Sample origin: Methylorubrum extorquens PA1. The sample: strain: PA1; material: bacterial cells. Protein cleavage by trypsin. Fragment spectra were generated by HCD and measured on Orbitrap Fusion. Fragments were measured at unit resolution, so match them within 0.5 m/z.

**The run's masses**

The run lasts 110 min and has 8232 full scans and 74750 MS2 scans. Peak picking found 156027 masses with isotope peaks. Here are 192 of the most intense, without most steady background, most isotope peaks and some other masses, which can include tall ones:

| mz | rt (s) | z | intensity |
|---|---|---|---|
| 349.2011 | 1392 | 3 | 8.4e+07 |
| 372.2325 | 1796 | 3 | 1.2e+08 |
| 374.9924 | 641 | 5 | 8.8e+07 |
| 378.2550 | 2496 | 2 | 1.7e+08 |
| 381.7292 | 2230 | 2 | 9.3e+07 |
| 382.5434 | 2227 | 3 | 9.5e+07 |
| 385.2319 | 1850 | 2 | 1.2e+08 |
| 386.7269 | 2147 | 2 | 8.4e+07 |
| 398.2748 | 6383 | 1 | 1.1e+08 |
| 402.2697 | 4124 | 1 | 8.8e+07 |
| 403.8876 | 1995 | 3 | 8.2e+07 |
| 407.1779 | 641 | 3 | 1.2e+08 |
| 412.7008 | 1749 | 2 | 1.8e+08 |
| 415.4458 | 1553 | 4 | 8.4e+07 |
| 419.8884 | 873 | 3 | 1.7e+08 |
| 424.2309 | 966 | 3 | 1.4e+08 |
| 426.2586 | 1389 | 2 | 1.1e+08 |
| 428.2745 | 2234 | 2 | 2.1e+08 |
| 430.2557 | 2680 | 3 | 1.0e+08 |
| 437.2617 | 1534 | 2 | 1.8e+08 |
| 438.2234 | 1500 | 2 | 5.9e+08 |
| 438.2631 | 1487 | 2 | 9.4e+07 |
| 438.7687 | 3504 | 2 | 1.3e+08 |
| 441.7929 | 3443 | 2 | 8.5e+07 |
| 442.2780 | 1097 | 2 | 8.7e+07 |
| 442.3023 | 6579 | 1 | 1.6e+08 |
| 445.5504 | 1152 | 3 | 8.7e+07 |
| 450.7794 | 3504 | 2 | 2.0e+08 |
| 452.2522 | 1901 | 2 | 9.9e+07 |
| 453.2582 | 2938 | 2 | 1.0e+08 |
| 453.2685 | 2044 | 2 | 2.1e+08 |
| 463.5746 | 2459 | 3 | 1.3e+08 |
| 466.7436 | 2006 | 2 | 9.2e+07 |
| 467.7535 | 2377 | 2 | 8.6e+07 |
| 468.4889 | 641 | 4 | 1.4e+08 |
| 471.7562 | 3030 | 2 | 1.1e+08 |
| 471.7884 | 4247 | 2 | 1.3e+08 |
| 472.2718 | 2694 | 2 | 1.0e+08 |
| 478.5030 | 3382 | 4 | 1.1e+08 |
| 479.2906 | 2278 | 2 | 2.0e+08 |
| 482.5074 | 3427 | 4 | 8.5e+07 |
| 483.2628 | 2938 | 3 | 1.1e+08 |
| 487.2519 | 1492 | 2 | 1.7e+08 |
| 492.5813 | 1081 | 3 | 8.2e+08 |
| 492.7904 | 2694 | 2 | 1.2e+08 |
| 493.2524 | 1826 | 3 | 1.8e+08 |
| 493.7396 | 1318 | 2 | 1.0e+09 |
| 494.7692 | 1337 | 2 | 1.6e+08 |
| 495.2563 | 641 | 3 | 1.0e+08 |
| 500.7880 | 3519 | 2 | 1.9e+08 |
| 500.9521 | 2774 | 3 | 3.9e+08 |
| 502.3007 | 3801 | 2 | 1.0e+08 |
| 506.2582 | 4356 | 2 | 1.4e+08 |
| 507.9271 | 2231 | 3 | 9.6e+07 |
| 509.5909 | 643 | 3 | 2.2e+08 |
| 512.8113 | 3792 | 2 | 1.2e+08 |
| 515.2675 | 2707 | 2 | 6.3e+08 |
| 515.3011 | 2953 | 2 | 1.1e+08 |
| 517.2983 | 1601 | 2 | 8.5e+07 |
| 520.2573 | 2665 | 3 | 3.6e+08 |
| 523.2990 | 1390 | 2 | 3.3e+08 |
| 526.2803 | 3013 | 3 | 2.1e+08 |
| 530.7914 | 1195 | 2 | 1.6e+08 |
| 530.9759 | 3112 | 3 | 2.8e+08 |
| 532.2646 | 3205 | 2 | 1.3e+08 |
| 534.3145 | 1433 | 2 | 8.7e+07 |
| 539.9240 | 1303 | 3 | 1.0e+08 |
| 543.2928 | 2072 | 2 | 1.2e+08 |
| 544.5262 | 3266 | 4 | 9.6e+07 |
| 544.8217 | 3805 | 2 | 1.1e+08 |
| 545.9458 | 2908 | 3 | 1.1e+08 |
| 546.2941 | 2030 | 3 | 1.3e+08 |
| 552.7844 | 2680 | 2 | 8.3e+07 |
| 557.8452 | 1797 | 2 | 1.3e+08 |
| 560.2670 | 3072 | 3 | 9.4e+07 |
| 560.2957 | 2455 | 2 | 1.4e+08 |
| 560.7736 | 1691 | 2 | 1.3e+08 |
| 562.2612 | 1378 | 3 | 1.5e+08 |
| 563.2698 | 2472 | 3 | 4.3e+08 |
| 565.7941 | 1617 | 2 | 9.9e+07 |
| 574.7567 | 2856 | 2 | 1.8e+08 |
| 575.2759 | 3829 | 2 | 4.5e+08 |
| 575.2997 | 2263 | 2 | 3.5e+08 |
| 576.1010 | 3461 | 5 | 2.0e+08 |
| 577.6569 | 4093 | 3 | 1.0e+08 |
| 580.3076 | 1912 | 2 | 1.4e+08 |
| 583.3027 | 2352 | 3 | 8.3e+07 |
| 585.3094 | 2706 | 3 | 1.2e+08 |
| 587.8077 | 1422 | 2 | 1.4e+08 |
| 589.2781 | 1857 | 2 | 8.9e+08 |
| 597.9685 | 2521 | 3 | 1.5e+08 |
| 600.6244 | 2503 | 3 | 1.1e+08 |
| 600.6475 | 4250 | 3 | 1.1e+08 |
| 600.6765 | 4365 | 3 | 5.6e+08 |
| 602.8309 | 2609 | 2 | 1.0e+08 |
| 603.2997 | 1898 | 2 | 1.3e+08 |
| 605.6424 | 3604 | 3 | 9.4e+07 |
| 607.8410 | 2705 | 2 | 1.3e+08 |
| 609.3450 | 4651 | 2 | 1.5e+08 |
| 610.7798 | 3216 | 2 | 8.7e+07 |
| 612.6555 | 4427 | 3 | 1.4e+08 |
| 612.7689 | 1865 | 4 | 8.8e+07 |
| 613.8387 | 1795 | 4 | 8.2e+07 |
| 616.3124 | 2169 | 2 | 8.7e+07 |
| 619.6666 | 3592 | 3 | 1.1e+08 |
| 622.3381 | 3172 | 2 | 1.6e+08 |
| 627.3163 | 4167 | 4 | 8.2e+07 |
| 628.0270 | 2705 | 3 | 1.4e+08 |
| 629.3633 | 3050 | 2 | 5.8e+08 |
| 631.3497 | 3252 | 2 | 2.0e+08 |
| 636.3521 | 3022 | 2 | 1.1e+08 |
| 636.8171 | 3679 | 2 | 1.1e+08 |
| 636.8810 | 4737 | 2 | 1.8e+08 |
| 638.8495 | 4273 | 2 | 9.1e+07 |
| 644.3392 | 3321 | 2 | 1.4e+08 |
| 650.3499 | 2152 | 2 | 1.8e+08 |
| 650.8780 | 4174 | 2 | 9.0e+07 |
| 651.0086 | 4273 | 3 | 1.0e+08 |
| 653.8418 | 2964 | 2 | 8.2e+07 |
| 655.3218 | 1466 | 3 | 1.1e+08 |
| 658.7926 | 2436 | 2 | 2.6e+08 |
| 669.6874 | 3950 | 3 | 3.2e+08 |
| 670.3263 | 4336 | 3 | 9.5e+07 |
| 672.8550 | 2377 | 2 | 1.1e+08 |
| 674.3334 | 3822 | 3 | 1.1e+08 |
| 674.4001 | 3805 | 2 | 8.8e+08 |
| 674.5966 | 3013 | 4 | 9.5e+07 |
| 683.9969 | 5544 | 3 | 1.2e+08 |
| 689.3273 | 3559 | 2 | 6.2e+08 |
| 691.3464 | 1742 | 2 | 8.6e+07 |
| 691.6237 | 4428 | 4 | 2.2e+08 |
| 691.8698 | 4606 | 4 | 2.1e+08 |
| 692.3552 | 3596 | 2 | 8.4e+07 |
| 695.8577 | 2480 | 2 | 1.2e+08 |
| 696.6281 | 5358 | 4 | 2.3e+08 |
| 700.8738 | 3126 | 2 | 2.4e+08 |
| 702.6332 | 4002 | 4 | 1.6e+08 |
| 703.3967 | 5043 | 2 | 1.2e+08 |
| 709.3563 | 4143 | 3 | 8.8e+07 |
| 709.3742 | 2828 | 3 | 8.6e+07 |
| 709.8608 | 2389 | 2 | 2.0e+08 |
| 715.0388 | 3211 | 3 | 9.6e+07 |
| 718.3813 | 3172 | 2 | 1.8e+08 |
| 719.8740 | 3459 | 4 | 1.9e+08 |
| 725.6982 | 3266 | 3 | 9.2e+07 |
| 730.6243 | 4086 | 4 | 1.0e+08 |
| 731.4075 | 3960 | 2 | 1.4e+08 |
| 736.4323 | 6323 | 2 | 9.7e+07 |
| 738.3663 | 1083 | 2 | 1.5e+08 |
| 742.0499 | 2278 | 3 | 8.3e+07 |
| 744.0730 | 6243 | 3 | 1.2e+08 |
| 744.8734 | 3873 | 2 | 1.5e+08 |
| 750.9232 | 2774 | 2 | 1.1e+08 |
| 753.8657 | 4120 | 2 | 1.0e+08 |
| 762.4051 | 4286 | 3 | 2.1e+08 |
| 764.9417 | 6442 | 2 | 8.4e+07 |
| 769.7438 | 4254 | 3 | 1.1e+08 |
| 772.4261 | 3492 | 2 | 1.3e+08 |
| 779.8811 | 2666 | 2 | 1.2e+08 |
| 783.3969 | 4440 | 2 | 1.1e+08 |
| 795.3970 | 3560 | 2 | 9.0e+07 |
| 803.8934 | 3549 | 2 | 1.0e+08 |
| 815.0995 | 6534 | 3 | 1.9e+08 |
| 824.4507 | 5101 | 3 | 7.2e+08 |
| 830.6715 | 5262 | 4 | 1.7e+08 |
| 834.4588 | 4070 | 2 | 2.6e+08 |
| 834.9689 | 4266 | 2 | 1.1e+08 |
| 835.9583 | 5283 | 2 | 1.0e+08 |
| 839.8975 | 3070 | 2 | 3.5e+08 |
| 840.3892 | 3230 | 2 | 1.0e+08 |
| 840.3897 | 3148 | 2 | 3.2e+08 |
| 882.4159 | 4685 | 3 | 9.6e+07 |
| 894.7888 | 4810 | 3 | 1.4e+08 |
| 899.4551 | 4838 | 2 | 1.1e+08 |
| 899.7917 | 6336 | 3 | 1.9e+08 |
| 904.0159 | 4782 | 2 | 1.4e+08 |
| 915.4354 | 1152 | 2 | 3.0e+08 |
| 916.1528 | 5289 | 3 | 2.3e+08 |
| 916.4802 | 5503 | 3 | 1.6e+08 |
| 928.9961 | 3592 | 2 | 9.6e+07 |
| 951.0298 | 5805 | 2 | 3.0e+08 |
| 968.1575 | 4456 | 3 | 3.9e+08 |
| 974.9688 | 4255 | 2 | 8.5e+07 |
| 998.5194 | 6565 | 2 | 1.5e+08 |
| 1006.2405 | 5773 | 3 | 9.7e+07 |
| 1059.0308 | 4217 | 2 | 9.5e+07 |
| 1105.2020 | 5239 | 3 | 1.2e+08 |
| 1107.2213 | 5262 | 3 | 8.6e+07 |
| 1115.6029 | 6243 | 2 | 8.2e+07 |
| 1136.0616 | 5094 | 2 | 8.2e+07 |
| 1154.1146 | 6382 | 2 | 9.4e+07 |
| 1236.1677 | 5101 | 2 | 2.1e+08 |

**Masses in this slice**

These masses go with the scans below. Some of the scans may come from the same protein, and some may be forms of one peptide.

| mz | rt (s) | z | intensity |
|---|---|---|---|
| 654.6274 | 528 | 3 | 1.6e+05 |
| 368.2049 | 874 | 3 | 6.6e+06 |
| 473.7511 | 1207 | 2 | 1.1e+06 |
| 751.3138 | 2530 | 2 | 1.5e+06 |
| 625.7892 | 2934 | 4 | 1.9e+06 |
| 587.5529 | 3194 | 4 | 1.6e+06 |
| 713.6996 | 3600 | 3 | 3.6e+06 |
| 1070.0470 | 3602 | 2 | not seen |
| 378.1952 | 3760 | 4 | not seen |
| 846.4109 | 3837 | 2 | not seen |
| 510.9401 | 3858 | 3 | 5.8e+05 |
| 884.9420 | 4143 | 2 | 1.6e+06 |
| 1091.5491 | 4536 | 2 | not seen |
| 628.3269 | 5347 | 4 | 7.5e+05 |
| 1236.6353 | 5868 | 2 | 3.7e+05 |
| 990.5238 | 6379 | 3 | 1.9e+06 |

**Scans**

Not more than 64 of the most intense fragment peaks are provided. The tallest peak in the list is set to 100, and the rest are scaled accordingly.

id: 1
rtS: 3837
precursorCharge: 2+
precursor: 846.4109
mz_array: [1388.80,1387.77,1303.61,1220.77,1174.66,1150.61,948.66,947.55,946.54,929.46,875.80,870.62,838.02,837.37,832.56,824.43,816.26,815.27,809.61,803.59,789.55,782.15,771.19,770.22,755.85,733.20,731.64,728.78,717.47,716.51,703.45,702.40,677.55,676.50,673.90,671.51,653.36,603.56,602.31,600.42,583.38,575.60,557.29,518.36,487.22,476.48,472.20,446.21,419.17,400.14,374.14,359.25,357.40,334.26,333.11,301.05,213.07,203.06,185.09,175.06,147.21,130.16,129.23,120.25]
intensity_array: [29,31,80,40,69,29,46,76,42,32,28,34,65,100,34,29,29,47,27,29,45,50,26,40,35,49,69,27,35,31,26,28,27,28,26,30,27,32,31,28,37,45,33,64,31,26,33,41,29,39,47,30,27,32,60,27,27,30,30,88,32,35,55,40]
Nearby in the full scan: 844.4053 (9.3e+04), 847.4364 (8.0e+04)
Best candidate: EARDPFETLDEIEK - 0.99
Interpreted peaks: 147.21 -> y1, 518.36 -> y4, 1220.77 -> y10, 782.15 -> y13^2, 357.40 -> b3, 472.20 -> b4, 716.51 -> b6, 946.54 -> b8, 1174.66 -> b10, 1303.61 -> b11, 129.23 -> y1-18, 837.37 -> precursor-18^2, 120.25 -> immonium F

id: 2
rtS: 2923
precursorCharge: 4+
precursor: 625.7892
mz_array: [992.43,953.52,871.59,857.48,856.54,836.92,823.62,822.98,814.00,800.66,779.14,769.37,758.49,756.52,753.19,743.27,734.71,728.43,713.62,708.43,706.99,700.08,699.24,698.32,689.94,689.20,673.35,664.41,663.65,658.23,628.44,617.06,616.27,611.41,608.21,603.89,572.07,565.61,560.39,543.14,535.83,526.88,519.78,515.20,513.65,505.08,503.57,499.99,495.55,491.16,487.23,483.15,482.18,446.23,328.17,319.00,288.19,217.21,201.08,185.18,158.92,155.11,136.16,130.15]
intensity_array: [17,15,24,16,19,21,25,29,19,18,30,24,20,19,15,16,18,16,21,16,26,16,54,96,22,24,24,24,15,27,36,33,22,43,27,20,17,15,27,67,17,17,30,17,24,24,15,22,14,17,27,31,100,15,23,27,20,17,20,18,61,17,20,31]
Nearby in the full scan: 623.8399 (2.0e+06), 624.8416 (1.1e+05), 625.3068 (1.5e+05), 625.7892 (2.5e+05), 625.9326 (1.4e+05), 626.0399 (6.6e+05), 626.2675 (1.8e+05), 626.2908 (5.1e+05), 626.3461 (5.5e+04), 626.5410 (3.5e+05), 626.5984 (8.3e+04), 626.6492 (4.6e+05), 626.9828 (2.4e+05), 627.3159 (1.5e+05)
Best candidate: QALRDATDKASDAWDSASEYGSR - 0.99
Interpreted peaks: 319.00 -> y3, 482.18 -> y4, 611.41 -> y5, 698.32 -> y6, 769.37 -> y7, 856.54 -> y8, 328.17 -> b6^2, 871.59 -> b8, 535.83 -> b10^2, 822.98 -> b15^2, 756.52 -> b7 or b14-18^2, 136.16 -> immonium Y, 158.92 -> immonium W, 483.15 -> y4+i, 699.24 -> y6+i

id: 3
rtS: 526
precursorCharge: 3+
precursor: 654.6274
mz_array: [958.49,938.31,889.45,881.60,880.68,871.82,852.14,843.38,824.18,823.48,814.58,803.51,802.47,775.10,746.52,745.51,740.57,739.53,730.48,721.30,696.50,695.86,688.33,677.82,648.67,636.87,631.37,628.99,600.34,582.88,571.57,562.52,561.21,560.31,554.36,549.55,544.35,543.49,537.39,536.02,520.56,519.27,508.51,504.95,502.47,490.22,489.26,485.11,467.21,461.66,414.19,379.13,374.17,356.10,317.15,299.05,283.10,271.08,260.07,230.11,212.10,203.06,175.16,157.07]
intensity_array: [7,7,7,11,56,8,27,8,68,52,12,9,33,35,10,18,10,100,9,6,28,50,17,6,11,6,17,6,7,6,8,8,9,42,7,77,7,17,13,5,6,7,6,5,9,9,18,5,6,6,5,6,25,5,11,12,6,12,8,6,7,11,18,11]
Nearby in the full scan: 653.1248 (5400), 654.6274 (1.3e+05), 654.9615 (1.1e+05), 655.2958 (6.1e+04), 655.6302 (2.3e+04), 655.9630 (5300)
Best candidate: SDGGPASGRGGSSSGGGAADQAR - 0.99
Interpreted peaks: 175.16 -> y1, 374.17 -> y3, 489.26 -> y4, 560.31 -> y5, 631.37 -> y6, 688.33 -> y7, 745.51 -> y8, 802.47 -> y9, 889.45 -> y10, 695.86 -> y16^2, 739.53 -> y17^2, 775.10 -> y18^2, 823.48 -> y19^2, 549.55 -> y19^3, 852.14 -> y20^2, 880.68 -> y21^2, 203.06 -> b2, 260.07 -> b3, 317.15 -> b4, 414.19 -> b5, 537.39 -> b13^2, 157.07 -> y1-18, 730.48 -> y17-18^2, 814.58 -> y19-18^2, 299.05 -> b4-18, 467.21 -> b6-18, 600.34 -> b15-18^2, 648.67 -> precursor-18^3, 561.21 -> y5+i, 746.52 -> y8+i, 803.51 -> y9+i

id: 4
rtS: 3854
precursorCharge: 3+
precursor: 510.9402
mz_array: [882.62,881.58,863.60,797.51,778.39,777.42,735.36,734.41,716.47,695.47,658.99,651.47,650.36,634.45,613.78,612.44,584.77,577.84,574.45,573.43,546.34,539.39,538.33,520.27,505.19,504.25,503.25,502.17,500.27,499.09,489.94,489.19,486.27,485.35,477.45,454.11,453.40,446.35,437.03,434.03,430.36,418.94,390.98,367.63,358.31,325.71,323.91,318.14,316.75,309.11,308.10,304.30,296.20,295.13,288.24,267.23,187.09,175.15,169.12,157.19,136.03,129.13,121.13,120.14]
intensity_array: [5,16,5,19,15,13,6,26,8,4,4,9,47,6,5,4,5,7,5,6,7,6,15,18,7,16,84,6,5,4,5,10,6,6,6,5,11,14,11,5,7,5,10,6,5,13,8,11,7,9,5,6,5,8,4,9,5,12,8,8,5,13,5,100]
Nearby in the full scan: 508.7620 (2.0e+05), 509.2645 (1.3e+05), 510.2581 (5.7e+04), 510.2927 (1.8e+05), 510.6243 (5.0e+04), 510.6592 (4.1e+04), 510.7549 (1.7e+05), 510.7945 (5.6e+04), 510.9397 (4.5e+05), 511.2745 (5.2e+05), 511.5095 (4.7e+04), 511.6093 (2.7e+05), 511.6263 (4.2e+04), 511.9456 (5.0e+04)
Best candidate: EGHLTPVFFGSALR - 0.99
Interpreted peaks: 175.15 -> y1, 288.24 -> y2, 446.35 -> y4, 503.25 -> y5, 650.36 -> y6, 325.71 -> y6^2, 797.51 -> y7, 187.09 -> b2, 538.33 -> b5, 318.14 -> b6^2, 734.41 -> b7, 881.58 -> b8, 157.19 -> y1-18, 485.35 -> y5-18, 169.12 -> b2-18, 520.27 -> b5-18, 120.14 -> immonium F, 504.25 -> y5+i, 539.39 -> b5+i, 651.47 -> y6+i, 735.36 -> b7+i, 882.62 -> b8+i

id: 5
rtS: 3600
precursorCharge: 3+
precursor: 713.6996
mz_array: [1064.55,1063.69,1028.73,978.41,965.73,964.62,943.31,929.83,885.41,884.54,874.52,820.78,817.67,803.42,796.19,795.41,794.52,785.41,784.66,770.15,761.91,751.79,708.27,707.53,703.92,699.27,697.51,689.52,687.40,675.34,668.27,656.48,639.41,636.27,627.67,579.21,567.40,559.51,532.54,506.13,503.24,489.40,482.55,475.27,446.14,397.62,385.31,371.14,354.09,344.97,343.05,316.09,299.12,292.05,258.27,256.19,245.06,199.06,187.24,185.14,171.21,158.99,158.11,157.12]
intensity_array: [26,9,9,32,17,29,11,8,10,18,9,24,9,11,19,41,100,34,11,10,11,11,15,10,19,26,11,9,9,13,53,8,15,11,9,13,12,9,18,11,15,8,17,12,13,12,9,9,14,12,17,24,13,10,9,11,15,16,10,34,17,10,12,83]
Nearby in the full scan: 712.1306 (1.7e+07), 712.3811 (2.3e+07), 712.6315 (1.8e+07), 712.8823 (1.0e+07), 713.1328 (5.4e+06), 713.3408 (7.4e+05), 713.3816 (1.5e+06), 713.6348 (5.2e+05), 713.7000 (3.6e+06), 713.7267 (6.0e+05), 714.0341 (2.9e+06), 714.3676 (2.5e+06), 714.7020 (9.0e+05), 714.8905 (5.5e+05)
Best candidate: AIADEAYAGDVVGIPNHGTLR - 0.99
Interpreted peaks: 697.51 -> y6, 794.52 -> y7, 964.62 -> y9, 1063.69 -> y10, 532.54 -> y10^2, 639.41 -> y12^2, 668.27 -> y13^2, 785.41 -> y15^2, 820.78 -> y16^2, 978.41 -> y19^2, 185.14 -> b2, 256.19 -> b3, 371.14 -> b4, 489.40 -> b10^2, 157.12 -> a2 or y1-18, 795.41 -> y7+i, 965.73 -> y9+i

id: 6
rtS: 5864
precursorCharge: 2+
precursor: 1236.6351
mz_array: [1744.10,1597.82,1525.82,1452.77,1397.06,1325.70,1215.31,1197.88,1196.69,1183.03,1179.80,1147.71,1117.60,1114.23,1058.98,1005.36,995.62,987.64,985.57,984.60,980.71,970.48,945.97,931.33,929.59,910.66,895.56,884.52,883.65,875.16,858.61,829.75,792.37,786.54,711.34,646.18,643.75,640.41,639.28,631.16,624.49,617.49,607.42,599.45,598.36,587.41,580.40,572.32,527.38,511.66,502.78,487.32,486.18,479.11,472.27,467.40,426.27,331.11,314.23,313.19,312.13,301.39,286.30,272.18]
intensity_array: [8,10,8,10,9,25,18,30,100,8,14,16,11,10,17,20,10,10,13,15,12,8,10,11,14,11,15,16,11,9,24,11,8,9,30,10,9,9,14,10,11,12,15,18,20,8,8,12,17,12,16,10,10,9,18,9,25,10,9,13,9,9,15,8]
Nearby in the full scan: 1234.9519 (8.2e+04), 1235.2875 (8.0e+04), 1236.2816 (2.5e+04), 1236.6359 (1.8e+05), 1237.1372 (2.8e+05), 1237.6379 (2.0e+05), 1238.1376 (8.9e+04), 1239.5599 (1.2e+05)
Best candidate: STAALATLFAEAEPDTPAQDLIAR - 0.90
Interpreted peaks: 472.27 -> y4, 587.41 -> y5, 786.54 -> y7, 883.65 -> y8, 984.60 -> y9, 1196.69 -> y11, 1325.70 -> y12, 1525.82 -> y14, 331.11 -> b4, 1147.71 -> b12, 313.19 -> b4-18, 426.27 -> b5-18, 598.36 -> b7-18, 929.59 -> b10-18, 1197.88 -> y11+i

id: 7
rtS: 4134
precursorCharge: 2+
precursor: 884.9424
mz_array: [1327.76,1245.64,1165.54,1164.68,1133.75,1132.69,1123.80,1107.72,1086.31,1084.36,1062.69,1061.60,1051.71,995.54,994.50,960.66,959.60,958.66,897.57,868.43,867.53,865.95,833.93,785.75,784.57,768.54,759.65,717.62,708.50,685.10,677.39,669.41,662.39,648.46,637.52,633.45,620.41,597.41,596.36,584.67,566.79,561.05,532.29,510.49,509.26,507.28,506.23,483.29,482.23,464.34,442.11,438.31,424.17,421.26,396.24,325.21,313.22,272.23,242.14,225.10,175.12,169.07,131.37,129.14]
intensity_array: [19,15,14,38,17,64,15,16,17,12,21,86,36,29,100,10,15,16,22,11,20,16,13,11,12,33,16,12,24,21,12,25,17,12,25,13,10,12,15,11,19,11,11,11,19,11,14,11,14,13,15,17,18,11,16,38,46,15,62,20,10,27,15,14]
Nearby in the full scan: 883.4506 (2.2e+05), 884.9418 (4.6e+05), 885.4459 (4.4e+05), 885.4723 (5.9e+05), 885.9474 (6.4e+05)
Best candidate: LQAEYGLPIDYETTR - 0.99
Interpreted peaks: 175.12 -> y1, 506.23 -> y4, 669.41 -> y5, 784.57 -> y6, 897.57 -> y7, 994.50 -> y8, 1107.72 -> y9, 1164.68 -> y10, 1327.76 -> y11, 242.14 -> b2, 313.22 -> b3, 662.39 -> b6, 1245.64 -> b11-18, 995.54 -> y8+i, 1165.54 -> y10+i

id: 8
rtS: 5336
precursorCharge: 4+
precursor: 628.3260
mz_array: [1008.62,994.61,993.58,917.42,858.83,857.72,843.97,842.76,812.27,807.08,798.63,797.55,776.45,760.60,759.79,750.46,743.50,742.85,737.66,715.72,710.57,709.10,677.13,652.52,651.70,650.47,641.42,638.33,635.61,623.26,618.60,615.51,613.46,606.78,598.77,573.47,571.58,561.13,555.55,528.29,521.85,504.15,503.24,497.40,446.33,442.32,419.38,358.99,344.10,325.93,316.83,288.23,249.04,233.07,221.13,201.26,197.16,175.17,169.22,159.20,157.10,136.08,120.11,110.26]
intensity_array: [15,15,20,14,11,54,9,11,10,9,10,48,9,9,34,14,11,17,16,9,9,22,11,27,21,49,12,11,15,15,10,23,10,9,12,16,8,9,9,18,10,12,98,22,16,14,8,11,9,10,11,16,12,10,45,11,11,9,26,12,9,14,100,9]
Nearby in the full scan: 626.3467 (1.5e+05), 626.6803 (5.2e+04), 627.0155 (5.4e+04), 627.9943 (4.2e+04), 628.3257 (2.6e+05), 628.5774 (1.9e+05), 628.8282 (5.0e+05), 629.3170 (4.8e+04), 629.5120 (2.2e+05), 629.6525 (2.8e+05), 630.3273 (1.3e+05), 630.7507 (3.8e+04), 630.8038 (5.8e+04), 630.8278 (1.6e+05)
Against scan 4, this peptide measures about 979.48 Da heavier. Shared peaks include scan 4's y1, y2, y4, y5, y6 and y7.
Best candidate: TFDLEAFREGHLTPVFFGSALR - 0.99
Interpreted peaks: 175.17 -> y1, 288.23 -> y2, 446.33 -> y4, 503.24 -> y5, 650.47 -> y6, 797.55 -> y7, 993.58 -> y9, 497.40 -> y9^2, 555.55 -> b9^2, 652.52 -> b11^2, 709.10 -> b12^2, 759.79 -> b13^2, 857.72 -> b15^2, 157.10 -> y1-18, 221.13 -> a2, 120.11 -> immonium F, 504.15 -> y5+i, 798.63 -> y7+i, 994.61 -> y9+i

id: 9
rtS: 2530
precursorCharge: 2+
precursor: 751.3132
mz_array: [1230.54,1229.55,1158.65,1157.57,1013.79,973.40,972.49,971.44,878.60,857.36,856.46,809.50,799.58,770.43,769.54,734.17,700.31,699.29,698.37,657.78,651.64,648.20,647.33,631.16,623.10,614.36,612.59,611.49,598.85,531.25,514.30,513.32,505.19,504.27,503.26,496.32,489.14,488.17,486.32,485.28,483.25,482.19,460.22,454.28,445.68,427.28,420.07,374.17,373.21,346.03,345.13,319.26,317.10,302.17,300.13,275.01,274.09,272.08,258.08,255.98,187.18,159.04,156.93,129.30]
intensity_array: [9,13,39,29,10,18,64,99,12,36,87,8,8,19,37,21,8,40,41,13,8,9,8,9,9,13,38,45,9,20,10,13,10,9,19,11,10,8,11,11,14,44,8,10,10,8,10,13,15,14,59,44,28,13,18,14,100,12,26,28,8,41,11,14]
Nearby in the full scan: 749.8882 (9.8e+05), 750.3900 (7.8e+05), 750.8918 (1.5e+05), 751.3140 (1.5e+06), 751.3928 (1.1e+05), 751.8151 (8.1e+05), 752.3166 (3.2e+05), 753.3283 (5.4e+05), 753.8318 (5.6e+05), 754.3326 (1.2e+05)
Against scan 2, this peptide measures about 998.52 Da lighter. The peaks in common include scan 2's y3, y4, y5, y6, y7 and y8.
Best candidate: ASDAWDSASEYGSR - 0.99
Interpreted peaks: 319.26 -> y3, 482.19 -> y4, 611.49 -> y5, 698.37 -> y6, 769.54 -> y7, 856.46 -> y8, 971.44 -> y9, 486.32 -> y9^2, 1157.57 -> y10, 274.09 -> b3, 345.13 -> b4, 531.25 -> b5, 302.17 -> y3-17, 513.32 -> b5-18, 317.10 -> a4, 503.26 -> a5, 483.25 -> y4+i, 770.43 -> y7+i, 857.36 -> y8+i, 972.49 -> y9+i

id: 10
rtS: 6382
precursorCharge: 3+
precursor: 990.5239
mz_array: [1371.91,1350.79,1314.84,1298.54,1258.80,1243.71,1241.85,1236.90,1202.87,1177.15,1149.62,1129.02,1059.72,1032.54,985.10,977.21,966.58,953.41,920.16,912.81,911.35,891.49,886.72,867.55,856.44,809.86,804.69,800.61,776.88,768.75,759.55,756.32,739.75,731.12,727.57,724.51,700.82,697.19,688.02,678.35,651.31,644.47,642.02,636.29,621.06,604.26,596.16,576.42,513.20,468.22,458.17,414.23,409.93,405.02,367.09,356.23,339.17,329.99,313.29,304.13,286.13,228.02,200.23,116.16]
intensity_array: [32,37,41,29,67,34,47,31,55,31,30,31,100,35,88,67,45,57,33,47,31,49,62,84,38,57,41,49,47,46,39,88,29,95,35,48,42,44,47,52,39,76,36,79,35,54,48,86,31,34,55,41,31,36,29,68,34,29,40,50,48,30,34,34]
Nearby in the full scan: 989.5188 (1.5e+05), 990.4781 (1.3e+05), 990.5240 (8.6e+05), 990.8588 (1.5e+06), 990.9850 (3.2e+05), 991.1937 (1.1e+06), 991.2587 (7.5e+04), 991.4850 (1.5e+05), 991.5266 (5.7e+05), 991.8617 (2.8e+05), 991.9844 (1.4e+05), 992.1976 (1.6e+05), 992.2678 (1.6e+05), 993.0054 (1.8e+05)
Best candidate: STDLGGLLDGISNGVQAIQAANQGITSIQK - 0.30 or [Carbamyl]-ILAFGRDAIADGGEIHILVHC[Carbamidomethyl]HVGISR - 0.10
Another sequence also explains some of the peaks.
Interpreted peaks, assuming the first: 576.42 -> y5, 1059.72 -> y10, 1258.80 -> y12, 1371.91 -> y13, 304.13 -> b3, 644.47 -> b7, 1243.71 -> b13, 856.44 -> b18^2

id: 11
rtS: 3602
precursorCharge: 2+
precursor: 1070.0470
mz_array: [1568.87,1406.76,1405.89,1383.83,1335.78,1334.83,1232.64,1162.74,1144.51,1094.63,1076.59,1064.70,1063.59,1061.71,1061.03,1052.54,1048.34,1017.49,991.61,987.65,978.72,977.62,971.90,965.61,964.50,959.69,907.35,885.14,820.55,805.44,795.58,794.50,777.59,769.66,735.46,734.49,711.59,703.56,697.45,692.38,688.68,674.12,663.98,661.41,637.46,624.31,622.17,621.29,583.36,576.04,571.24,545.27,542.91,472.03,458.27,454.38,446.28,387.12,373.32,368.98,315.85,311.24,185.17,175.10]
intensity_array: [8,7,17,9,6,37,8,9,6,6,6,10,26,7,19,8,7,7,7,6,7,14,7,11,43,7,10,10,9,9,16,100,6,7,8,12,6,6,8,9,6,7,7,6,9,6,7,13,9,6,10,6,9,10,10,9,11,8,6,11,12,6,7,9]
Same neutral mass as scan 5, at another charge and at about the same time. Shared peaks include scan 5's b2, y6, y7, y9, y10 and y16^2.
Best candidate: AIADEAYAGDVVGIPNHGTLR - 0.99
Interpreted peaks: 175.10 -> y1, 446.28 -> y4, 583.36 -> y5, 697.45 -> y6, 794.50 -> y7, 907.35 -> y8, 964.50 -> y9, 1063.59 -> y10, 1162.74 -> y11, 1334.83 -> y13, 1405.89 -> y14, 703.56 -> y14^2, 1568.87 -> y15, 820.55 -> y16^2, 885.14 -> y17^2, 185.17 -> b2, 571.24 -> b6, 734.49 -> b7, 805.44 -> b8, 977.62 -> b10, 1076.59 -> b11, 1232.64 -> b13, 1061.03 -> precursor-18^2, 795.58 -> y7+i, 965.61 -> y9+i, 978.72 -> b10+i, 1064.70 -> y10+i, 1335.78 -> y13+i, 1406.76 -> y14+i

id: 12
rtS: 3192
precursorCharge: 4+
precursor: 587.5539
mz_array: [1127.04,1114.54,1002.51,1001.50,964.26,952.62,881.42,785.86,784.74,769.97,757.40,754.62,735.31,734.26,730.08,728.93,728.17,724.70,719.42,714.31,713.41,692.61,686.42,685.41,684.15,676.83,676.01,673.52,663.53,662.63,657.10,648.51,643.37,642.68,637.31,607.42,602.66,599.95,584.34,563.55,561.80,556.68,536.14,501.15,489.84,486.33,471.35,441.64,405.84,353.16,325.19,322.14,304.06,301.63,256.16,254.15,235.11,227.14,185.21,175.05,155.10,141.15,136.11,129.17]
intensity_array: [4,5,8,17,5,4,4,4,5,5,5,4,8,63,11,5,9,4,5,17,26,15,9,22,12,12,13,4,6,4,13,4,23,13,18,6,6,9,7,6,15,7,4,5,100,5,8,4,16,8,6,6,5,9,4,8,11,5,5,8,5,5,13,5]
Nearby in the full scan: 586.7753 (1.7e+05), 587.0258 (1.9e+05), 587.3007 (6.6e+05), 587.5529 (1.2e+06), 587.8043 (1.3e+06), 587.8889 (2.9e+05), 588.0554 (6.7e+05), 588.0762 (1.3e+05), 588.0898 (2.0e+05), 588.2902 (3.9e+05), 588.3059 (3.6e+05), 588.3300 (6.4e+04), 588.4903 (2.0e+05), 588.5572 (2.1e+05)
Best candidate: FHDAIEPAPGVVLPEREDVEK - 0.99
Interpreted peaks: 1001.50 -> y8, 1114.54 -> y9, 607.42 -> y10^2, 657.10 -> y11^2, 471.35 -> b4, 584.34 -> b5, 713.41 -> b6, 405.84 -> b7^2, 881.42 -> b8, 129.17 -> y1-18, 757.40 -> y6-18, 489.84 -> b9^2 or y13^3, 685.41 -> y12^2 or a6, 734.26 -> y13^2 or y20^3, 1002.51 -> y8+i

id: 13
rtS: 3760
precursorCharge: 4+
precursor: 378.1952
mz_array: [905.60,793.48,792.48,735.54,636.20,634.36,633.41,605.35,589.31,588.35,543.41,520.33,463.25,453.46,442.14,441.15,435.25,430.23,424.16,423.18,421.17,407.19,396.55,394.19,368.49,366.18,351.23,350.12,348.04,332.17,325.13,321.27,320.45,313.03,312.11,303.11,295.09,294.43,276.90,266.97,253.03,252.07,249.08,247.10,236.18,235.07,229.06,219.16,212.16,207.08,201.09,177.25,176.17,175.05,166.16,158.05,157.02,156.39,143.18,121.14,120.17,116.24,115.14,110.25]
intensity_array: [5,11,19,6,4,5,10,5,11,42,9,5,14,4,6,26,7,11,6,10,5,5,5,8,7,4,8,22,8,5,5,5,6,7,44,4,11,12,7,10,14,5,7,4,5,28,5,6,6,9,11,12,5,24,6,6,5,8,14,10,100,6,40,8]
Best candidate: AAPHDILGFFEHR - 0.99
Interpreted peaks: 175.05 -> y1, 312.11 -> y2, 441.15 -> y3, 588.35 -> y4, 735.54 -> y5, 792.48 -> y6, 905.60 -> y7, 143.18 -> b2, 605.35 -> b6, 303.11 -> b6^2, 158.05 -> y1-17, 423.18 -> y3-18, 115.14 -> a2, 212.16 -> a3, 295.09 -> y2-17 or y4^2, 110.25 -> immonium H, 120.17 -> immonium F, 442.14 -> y3+i, 589.31 -> y4+i, 793.48 -> y6+i

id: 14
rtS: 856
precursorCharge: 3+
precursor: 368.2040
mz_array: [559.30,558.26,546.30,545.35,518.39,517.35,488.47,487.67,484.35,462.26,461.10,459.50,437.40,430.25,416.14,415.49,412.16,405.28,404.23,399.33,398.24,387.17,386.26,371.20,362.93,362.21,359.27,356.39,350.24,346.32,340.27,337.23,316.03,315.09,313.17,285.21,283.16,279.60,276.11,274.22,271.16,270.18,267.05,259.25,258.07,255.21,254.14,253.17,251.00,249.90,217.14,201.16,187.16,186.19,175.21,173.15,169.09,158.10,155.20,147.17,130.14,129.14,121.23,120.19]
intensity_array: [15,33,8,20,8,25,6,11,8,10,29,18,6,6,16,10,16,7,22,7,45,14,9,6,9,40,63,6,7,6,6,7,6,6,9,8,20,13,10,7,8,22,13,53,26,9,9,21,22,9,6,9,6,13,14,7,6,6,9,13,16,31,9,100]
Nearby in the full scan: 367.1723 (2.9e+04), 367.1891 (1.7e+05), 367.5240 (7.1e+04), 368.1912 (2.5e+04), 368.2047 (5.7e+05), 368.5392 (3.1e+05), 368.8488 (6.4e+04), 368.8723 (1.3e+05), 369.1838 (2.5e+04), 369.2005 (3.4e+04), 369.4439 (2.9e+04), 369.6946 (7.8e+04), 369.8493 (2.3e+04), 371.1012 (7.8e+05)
Best candidate: QGSLSEAVRR - 0.99
Interpreted peaks: 175.21 -> y1, 430.25 -> y3, 359.27 -> y6^2, 459.50 -> y8^2, 487.67 -> y9^2, 186.19 -> b2, 386.26 -> b4, 337.23 -> b7^2, 313.17 -> y2-18, 169.09 -> b2-17, 362.21 -> precursor-18^3

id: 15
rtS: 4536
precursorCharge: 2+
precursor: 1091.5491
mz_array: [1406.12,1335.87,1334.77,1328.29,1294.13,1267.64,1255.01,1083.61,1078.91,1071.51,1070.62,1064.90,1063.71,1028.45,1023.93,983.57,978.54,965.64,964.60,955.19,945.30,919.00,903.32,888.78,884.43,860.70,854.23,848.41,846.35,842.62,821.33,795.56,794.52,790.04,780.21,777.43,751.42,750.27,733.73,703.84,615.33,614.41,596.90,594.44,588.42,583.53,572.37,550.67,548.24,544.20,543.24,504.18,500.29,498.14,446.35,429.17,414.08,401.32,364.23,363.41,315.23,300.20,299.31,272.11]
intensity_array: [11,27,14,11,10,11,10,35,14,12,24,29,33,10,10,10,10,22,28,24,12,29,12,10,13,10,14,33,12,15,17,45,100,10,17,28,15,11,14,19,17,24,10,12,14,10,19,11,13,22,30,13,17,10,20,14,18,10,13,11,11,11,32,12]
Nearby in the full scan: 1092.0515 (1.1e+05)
Relative to scan 11, the neutral mass is about 43.00 Da heavier. Recurring here: scan 11's y4, y5, y7, y9, y10 and y13. Moved by the same mass: scan 11's b6 to 614.41, b7 to 777.43, b8 to 848.41.
Best candidate: [Carbamyl]-AIADEAYAGDVVGIPNHGTLR - 0.90
Interpreted peaks: 446.35 -> y4, 583.53 -> y5, 794.52 -> y7, 964.60 -> y9, 1063.71 -> y10, 1334.77 -> y13, 299.31 -> b3, 543.24 -> b5, 614.41 -> b6, 777.43 -> b7, 848.41 -> b8, 795.56 -> y7+i

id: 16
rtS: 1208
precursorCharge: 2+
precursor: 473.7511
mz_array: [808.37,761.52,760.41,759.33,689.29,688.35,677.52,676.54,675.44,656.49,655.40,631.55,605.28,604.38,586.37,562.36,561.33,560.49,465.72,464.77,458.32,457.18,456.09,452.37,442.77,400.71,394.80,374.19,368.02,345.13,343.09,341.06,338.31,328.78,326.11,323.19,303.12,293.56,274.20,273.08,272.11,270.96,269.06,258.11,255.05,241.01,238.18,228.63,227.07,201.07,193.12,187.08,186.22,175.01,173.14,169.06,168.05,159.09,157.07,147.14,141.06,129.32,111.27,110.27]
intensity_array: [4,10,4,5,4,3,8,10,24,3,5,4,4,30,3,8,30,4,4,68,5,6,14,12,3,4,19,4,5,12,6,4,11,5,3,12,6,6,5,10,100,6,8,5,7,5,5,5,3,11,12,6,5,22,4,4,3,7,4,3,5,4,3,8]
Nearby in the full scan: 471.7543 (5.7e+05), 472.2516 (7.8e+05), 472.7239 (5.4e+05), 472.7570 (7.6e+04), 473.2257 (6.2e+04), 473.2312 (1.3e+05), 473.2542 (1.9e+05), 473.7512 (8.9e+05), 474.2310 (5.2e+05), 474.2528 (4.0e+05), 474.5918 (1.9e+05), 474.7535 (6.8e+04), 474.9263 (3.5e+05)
Best candidate: QGSLSEAVR - 0.99
Interpreted peaks: 175.01 -> y1, 345.13 -> y3, 561.33 -> y5, 761.52 -> y7, 186.22 -> b2, 157.07 -> y1-18, 272.11 -> y5-18^2, 168.05 -> b2-18, 169.06 -> b2-17, 255.05 -> b3-18, 655.40 -> b7-18, 456.09 -> b5-17 or y4-18, 464.77 -> precursor-18^2, 562.36 -> y5+i

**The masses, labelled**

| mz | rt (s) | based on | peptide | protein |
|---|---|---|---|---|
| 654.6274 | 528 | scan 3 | SDGGPASGRGGSSSGGGAADQAR | Uncharacterized protein (A0A1S1P9C9) |
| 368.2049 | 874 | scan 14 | QGSLSEAVRR | Protein-tyrosine-phosphatase (A0A2N9AS16) |
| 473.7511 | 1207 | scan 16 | QGSLSEAVR | Protein-tyrosine-phosphatase (A0A2N9AS16) |
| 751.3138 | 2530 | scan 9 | ASDAWDSASEYGSR | Uncharacterized protein (A0A1S1P9C9) |
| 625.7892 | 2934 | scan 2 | QALRDATDKASDAWDSASEYGSR | Uncharacterized protein (A0A1S1P9C9) |
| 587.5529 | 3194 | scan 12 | FHDAIEPAPGVVLPEREDVEK | Protein-tyrosine-phosphatase (A0A2N9AS16) |
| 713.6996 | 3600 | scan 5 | AIADEAYAGDVVGIPNHGTLR | prfC |
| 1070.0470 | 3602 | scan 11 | AIADEAYAGDVVGIPNHGTLR | prfC |
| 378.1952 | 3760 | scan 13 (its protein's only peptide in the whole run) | AAPHDILGFFEHR | Uncharacterized protein (A0A1S1P4E5) (rests on one peptide) |
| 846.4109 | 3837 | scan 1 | EARDPFETLDEIEK | prfC |
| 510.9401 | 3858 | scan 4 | EGHLTPVFFGSALR | prfC |
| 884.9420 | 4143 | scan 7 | LQAEYGLPIDYETTR | prfC |
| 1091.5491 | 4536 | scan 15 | [Carbamyl]-AIADEAYAGDVVGIPNHGTLR | prfC |
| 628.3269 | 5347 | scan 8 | TFDLEAFREGHLTPVFFGSALR | prfC |
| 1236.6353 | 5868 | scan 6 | STAALATLFAEAEPDTPAQDLIAR | Protein-tyrosine-phosphatase (A0A2N9AS16) |
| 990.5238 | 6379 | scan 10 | STDLGGLLDGISNGVQAIQAANQGITSIQK (only a guess) | - |

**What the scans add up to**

- Scans 1, 4, 5, 7, 8, 11 and 15: 5 peptides of Peptide chain release factor 3 (prfC, A0A1S1P0P6, Methylorubrum extorquens). These scans cover residues 154-167, 245-266, 359-379 and 458-472 of its 539 residues.
- Scans 2, 3 and 9: 3 peptides of Uncharacterized protein (BK022_03290, A0A1S1P9C9, Methylorubrum extorquens). These scans cover residues 53-98 of its 155 residues.
- Scans 6, 12, 14 and 16: 4 peptides of Protein-tyrosine-phosphatase (KEC54_14335, A0A2N9AS16, Methylorubrum extorquens). These scans cover residues 55-75, 103-126 and 151-160 of its 191 residues.